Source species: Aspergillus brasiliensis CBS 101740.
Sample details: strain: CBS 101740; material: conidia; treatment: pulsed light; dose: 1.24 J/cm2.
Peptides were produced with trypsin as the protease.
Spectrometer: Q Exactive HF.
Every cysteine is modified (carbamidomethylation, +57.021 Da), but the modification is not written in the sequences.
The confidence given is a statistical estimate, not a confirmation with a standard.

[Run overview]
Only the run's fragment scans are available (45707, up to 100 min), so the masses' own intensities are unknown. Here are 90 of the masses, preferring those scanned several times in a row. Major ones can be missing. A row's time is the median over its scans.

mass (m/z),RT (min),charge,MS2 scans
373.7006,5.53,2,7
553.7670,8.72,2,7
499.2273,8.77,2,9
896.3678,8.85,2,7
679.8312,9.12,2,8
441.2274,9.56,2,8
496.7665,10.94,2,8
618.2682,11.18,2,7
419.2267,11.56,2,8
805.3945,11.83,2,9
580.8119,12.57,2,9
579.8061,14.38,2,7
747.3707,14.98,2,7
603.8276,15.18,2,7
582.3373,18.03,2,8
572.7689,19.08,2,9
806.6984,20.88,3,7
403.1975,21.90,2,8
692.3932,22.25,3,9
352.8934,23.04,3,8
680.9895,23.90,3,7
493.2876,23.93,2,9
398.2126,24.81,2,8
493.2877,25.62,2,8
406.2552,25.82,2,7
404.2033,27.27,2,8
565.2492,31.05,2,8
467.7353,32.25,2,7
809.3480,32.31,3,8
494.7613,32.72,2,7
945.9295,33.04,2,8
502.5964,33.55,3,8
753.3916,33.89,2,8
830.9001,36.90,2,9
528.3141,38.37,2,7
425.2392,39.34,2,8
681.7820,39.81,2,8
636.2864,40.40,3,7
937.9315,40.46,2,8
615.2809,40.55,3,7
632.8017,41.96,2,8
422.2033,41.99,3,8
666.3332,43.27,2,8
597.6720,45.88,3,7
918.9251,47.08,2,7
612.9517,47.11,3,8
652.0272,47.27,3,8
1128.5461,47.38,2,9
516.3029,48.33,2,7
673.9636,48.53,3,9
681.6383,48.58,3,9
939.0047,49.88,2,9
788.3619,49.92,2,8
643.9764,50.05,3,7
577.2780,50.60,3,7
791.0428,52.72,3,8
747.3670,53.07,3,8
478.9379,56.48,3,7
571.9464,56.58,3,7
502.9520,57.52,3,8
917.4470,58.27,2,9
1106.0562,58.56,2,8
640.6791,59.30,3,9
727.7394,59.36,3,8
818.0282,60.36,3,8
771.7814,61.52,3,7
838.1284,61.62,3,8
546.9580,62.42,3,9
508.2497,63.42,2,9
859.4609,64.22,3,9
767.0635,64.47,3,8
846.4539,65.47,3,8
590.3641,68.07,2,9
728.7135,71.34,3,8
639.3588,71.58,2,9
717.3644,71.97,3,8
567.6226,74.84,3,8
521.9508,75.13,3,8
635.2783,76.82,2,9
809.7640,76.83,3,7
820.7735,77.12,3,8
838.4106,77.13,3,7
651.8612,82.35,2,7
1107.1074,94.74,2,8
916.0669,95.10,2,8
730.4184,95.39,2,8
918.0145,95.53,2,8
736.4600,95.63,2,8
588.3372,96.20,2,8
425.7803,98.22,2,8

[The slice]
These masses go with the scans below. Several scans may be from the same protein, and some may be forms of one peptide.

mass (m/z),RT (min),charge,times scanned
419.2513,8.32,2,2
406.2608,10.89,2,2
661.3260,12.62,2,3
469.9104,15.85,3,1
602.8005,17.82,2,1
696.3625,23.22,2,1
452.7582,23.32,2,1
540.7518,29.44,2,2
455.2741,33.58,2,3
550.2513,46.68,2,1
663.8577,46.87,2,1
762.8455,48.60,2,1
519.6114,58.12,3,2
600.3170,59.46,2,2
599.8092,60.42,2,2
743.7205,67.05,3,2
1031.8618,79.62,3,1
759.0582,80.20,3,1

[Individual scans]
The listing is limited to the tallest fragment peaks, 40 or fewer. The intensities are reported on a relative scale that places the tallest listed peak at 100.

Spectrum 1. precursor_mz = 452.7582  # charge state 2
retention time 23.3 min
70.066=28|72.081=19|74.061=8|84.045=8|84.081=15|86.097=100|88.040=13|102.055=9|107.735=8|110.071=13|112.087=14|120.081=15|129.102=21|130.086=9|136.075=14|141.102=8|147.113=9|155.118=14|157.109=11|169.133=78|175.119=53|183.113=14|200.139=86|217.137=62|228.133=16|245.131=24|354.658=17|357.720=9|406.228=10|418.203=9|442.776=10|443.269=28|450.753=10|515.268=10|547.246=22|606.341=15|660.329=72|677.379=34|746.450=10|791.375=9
Proposed peptide: NIASLTGTK (prob. 98%)
Assigned peaks:
74.06,immonium T
84.08,immonium K-NH3
86.10,immonium L/I
129.10,y1-H2O
130.09,y1-NH3
147.11,y1
200.14,a2
228.13,b2
406.23,y4
606.34,y6
677.38,y7

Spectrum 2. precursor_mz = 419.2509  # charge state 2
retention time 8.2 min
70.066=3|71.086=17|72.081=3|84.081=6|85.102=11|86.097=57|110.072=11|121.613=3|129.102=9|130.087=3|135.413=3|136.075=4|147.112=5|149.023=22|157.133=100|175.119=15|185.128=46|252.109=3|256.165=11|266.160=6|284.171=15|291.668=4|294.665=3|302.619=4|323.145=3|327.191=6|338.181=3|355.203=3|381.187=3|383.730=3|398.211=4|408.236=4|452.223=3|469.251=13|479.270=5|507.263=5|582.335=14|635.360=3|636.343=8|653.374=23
Proposed peptide: ALALANHK (prob. 99%)
Assigned peaks:
84.08,immonium K-NH3
86.10,immonium L/I
110.07,immonium H
129.10,y1-H2O
130.09,y1-NH3
147.11,y1
157.13,a2
185.13,b2
252.11,int. NH
256.17,b3
266.16,y2-H2O
284.17,y2
291.67,y5++
323.15,int. ANH
327.19,y6++
381.19,y3-NH3
383.73,y7++
398.21,y3
452.22,y4-NH3
469.25,y4
582.34,y5
636.34,y6-NH3
653.37,y6

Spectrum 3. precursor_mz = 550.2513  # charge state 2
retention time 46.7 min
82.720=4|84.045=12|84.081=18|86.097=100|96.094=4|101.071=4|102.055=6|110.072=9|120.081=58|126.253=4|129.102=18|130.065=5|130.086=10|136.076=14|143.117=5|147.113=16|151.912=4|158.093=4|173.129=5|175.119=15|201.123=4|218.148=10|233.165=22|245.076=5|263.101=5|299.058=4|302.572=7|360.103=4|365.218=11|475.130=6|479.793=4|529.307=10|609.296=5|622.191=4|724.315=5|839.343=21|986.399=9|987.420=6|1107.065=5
Proposed peptide: IFDDEDFAK (prob. 99%)
Assigned peaks:
84.05,immonium E-H2O
84.08,immonium K-NH3
86.10,immonium L/I
102.06,immonium E
120.08,immonium F
129.10,y1-H2O
130.09,y1-NH3
147.11,y1
201.12,y2-NH3
218.15,y2
233.17,a2
245.08,int. DE
263.10,int. FD
360.10,int. DDE
365.22,y3
475.13,int. DDED
724.32,y6
839.34,y7

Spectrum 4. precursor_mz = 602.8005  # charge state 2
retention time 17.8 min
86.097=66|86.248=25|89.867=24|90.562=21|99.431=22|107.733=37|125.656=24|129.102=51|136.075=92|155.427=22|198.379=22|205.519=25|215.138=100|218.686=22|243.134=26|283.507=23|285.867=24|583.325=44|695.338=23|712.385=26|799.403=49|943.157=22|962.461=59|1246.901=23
Proposed peptide: EIYSEGTHIR (prob. 90%)
Assigned peaks:
86.10,immonium L/I
136.08,immonium Y
215.14,a2
243.13,b2
583.33,y5
695.34,y6-NH3
712.39,y6
799.40,y7
962.46,y8

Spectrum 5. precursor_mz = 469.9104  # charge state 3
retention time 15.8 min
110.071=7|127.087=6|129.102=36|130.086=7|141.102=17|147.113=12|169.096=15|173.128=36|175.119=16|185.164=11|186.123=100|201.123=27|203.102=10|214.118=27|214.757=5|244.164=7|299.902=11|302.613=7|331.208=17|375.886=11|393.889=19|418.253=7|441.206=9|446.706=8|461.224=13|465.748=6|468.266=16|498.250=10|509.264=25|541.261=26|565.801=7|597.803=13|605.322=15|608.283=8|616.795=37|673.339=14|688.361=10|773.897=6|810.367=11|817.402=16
Proposed peptide: NVISIEM(+15.99)HHGVR (prob. 99%)
Assigned peaks:
110.07,immonium H
175.12,y1
186.12,a2
214.12,b2
331.21,y3
441.21,y7++
468.27,y4
509.26,y9-CH4SO++
541.26,y9++
597.80,y10++
605.32,y5
688.36,y6-CH4SO
817.40,y7-CH4SO

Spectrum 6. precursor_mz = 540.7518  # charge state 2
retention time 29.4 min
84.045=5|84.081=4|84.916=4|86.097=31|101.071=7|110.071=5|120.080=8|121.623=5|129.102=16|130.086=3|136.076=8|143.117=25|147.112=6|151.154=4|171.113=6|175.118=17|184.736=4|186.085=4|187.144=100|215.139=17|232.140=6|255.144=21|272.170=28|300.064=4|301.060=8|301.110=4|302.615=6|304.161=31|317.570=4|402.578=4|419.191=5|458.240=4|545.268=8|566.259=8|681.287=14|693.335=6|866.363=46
Proposed peptide: TLGQDFDER (prob. 99%)
Assigned peaks:
84.05,immonium E-H2O
86.10,immonium L/I
101.07,immonium Q
120.08,immonium F
143.12,int. LG-CO
171.11,int. LG
175.12,y1
187.14,a2
215.14,b2
304.16,y2
419.19,y3
566.26,y4
681.29,y5
866.36,y7

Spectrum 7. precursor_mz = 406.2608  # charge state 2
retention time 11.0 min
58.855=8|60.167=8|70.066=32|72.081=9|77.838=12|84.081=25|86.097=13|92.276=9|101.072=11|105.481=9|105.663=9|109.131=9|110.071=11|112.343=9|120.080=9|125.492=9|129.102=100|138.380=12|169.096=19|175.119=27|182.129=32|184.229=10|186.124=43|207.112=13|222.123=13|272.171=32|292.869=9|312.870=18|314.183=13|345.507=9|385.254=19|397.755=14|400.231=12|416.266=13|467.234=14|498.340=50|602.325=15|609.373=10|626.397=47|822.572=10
Proposed peptide: GKQLLPR (prob. 99%)
Assigned peaks:
70.07,immonium P
84.08,immonium K-NH3
86.10,immonium L/I
101.07,immonium Q
169.10,b2-NH3
175.12,y1
186.12,b2
272.17,y2
314.18,b3
385.25,y3
498.34,y4
609.37,y5-NH3
626.40,y5

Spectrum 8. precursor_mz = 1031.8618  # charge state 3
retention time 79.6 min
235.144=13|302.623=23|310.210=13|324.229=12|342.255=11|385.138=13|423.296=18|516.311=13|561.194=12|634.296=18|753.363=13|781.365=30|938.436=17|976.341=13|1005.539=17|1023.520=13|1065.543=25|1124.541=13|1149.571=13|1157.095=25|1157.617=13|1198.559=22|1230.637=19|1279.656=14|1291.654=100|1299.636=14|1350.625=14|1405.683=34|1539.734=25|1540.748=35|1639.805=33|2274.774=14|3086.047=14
Proposed peptide: YVYAHFPINVNIEKNPETGLYDVEIR (prob. 60%)
Assigned peaks:
235.14,a2
516.31,y4
634.30,b5
753.36,a6
781.37,b6
1065.54,y9
1157.10,y20++
1230.64,y21++
1291.65,y11
1405.68,y12

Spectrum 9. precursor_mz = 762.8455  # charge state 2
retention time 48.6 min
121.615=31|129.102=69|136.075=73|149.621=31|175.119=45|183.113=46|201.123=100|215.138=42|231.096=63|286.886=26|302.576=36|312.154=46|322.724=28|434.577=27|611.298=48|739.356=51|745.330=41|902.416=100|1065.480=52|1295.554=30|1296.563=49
Proposed peptide: no confident match

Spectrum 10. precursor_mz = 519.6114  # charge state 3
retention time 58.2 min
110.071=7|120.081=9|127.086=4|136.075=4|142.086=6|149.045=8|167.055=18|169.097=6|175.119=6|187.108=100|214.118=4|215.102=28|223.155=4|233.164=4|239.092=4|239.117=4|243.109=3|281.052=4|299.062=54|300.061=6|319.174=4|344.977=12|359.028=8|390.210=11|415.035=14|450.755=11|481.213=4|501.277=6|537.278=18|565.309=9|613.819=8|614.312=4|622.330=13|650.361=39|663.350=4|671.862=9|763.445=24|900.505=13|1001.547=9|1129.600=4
Proposed peptide: E(+14.02)AVNGATHILFASGR (prob. 90%)
Assigned peaks:
110.07,immonium H
120.08,immonium F
175.12,y1
187.11,a2
214.12,int. VN
215.10,b2
243.11,int. NGA
319.17,y3
390.21,y4
450.76,y8++
501.28,y9++
537.28,y5
565.31,y11++
613.82,y12-NH3++
622.33,y12++
650.36,y6
663.35,b13++
671.86,y13++
763.45,y7
900.51,y8
1001.55,y9
1129.60,y11

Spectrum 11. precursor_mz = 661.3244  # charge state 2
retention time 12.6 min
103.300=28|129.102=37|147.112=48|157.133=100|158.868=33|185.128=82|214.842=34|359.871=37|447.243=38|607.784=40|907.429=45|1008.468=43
Proposed peptide: ALETDETRGAMK (prob. 90%)
Assigned peaks:
129.10,y1-H2O
147.11,y1
157.13,a2
185.13,b2
907.43,y8
1008.47,y9

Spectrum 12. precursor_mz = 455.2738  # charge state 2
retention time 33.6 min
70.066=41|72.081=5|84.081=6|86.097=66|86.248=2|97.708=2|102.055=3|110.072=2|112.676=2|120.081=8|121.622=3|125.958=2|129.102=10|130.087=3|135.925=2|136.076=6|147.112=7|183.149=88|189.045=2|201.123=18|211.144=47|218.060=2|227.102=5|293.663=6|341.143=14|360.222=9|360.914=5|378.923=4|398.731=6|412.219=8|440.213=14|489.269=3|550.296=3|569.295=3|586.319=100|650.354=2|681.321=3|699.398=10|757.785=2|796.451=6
Proposed peptide: LPIPENVK (prob. 99%)
Assigned peaks:
70.07,immonium P
72.08,immonium V
84.08,immonium K-NH3
86.10,immonium L/I
102.06,immonium E
129.10,y1-H2O
130.09,y1-NH3
147.11,y1
183.15,a2
211.14,b2
227.10,int. PE
293.66,y5++
341.14,int. PEN
360.22,y3
398.73,y7++
440.21,int. PENV
489.27,y4
569.30,y5-NH3
586.32,y5
650.35,int. PIPENV
699.40,y6
796.45,y7

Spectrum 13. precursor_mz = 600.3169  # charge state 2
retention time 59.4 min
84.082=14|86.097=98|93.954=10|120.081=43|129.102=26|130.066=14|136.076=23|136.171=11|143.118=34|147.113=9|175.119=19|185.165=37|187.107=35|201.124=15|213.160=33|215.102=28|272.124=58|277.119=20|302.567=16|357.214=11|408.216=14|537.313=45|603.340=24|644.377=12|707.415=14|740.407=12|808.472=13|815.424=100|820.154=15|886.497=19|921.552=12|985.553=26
Proposed peptide: DVGIPDSDIIR (prob. 98%)
Assigned peaks:
86.10,immonium L/I
175.12,y1
187.11,a2
215.10,b2
272.12,b3
408.22,y7++
603.34,y5
815.42,y7

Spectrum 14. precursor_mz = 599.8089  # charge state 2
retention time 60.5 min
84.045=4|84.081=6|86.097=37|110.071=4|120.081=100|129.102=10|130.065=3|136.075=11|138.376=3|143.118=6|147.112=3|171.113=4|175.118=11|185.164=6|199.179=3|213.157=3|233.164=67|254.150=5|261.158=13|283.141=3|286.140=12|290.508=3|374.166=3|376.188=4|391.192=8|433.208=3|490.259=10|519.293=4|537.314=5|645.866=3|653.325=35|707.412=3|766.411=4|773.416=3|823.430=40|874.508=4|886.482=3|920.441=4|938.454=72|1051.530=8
Proposed peptide: FLDGLYVSER (prob. 99%)
Assigned peaks:
84.05,immonium E-H2O
86.10,immonium L/I
120.08,immonium F
136.08,immonium Y
143.12,int. GL-CO
171.11,int. GL
175.12,y1
233.16,a2
261.16,b2
286.14,int. LDG
374.17,y3-NH3
376.19,b3
391.19,y3
433.21,b4
490.26,y4
653.33,y5
766.41,y6
823.43,y7
920.44,y8-H2O
938.45,y8
1051.53,y9

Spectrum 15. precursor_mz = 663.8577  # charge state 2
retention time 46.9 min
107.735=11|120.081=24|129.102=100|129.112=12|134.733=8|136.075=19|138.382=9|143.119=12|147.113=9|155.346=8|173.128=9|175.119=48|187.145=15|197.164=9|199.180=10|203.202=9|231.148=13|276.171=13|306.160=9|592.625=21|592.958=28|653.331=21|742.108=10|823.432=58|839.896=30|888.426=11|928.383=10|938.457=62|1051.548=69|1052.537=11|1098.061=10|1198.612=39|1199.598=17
Against scan 14, this peptide measures about 128.10 Da heavier. The peaks in common include scan 14's y1, y5, y7, y8 and y9.
Proposed peptide: KFLDGLYVSER (prob. 99%)
Assigned peaks:
120.08,immonium F
129.11,immonium R
136.08,immonium Y
175.12,y1
276.17,b2
653.33,y5
823.43,y7
938.46,y8
1051.55,y9
1198.61,y10

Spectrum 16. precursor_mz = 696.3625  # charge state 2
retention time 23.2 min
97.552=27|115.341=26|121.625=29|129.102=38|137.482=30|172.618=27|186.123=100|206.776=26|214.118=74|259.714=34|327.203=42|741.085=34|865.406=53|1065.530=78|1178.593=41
Proposed peptide: NVISIEMHHGVR (prob. 90%)
Assigned peaks:
186.12,a2
214.12,b2
327.20,b3
865.41,y7
1065.53,y9
1178.59,y10

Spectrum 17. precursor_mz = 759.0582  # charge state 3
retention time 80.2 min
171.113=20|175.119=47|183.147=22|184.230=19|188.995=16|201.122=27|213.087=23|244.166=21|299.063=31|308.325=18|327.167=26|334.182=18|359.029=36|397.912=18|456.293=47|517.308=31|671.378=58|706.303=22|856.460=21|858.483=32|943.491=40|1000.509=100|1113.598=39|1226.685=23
Proposed peptide: (+42.01)-STPTQYDTIIIGSGQGGTPLAR (prob. 90%)
Assigned peaks:
171.11,int. IG
175.12,y1
213.09,b2-H2O
327.17,int. PTQ
456.29,y4
671.38,y7
706.30,int. PTQYDT
856.46,y9
943.49,y10
1000.51,y11
1113.60,y12
1226.69,y13

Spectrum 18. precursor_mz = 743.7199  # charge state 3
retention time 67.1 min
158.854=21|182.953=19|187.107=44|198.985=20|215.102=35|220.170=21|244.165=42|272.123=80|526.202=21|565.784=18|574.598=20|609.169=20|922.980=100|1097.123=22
Compared with scan 13, the neutral mass is about 1029.52 Da heavier. Recurring here: scan 13's b2 and b3. Moved by the same mass, divided by the ion's charge: that scan's y7++ to 922.98 (y15++ here).
Proposed peptide: DVGIPDSDIIRWDIEETKK (prob. 60%)
Assigned peaks:
187.11,a2
215.10,b2
272.12,b3
922.98,y15++

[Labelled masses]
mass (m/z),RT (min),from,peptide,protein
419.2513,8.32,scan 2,ALALANHK,FAD/NAD(P)-binding domain-containing protein (A0A1L9UDZ1)
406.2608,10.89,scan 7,GKQLLPR,FAD/NAD(P)-binding domain-containing protein (A0A1L9UDZ1)
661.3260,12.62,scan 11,ALETDETRGAMK,FAD/NAD(P)-binding domain-containing protein (A0A1L9UDZ1)
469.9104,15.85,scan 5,NVISIEM(+15.99)HHGVR,Large ribosomal subunit protein uL6 alpha-beta domain-containing protein (A0A1L9UQW2)
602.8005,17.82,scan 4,EIYSEGTHIR,Prohibitin (A0A1L9U6N9)
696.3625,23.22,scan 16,NVISIEMHHGVR,Large ribosomal subunit protein uL6 alpha-beta domain-containing protein (A0A1L9UQW2)
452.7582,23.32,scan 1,NIASLTGTK,Prohibitin (A0A1L9U6N9)
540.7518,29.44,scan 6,TLGQDFDER,Prohibitin (A0A1L9U6N9)
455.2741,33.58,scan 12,LPIPENVK,Large ribosomal subunit protein uL6 alpha-beta domain-containing protein (A0A1L9UQW2)
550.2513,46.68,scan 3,IFDDEDFAK,"Saccharopine dehydrogenase [NAD(+), L-lysine-forming] (A0A1L9UWK4)"
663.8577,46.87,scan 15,KFLDGLYVSER,Large ribosomal subunit protein uL6 alpha-beta domain-containing protein (A0A1L9UQW2)
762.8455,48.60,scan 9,unlabelled,-
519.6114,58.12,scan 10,E(+14.02)AVNGATHILFASGR,FAD/NAD(P)-binding domain-containing protein (A0A1L9UDZ1)
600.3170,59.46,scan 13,DVGIPDSDIIR,"Saccharopine dehydrogenase [NAD(+), L-lysine-forming] (A0A1L9UWK4)"
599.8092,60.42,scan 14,FLDGLYVSER,Large ribosomal subunit protein uL6 alpha-beta domain-containing protein (A0A1L9UQW2)
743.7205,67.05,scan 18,DVGIPDSDIIRWDIEETKK (uncertain),"Saccharopine dehydrogenase [NAD(+), L-lysine-forming] (A0A1L9UWK4), if the peptide is right"
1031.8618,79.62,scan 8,YVYAHFPINVNIEKNPETGLYDVEIR (uncertain),"Large ribosomal subunit protein uL6 alpha-beta domain-containing protein (A0A1L9UQW2), if the peptide is right"
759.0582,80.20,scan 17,(+42.01)-STPTQYDTIIIGSGQGGTPLAR,FAD/NAD(P)-binding domain-containing protein (A0A1L9UDZ1)

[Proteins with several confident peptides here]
- Scans 1, 4 and 6: 3 peptides of Prohibitin (ASPBRDRAFT_47879, A0A1L9U6N9). These scans cover residues 76-85, 103-111 and 137-145 of its 306 residues.
- Scans 2, 7, 10, 11 and 17: 5 peptides of FAD/NAD(P)-binding domain-containing protein (ASPBRDRAFT_56657, A0A1L9UDZ1). These scans cover residues 2-31, 223-229, 277-291 and 412-423 of its 485 residues.
- Scans 3 and 13: 2 peptides of Saccharopine dehydrogenase [NAD(+), L-lysine-forming] (ASPBRDRAFT_51745, A0A1L9UWK4). These scans cover residues 45-53 and 215-225 of its 1033 residues. Scan 18 may belong here too.
- Scans 5, 12, 14, 15 and 16: 4 peptides of Large ribosomal subunit protein uL6 alpha-beta domain-containing protein (ASPBRDRAFT_41871, A0A1L9UQW2). These scans cover residues 10-17, 51-62 and 176-186 of its 192 residues. Scan 8 may belong here too.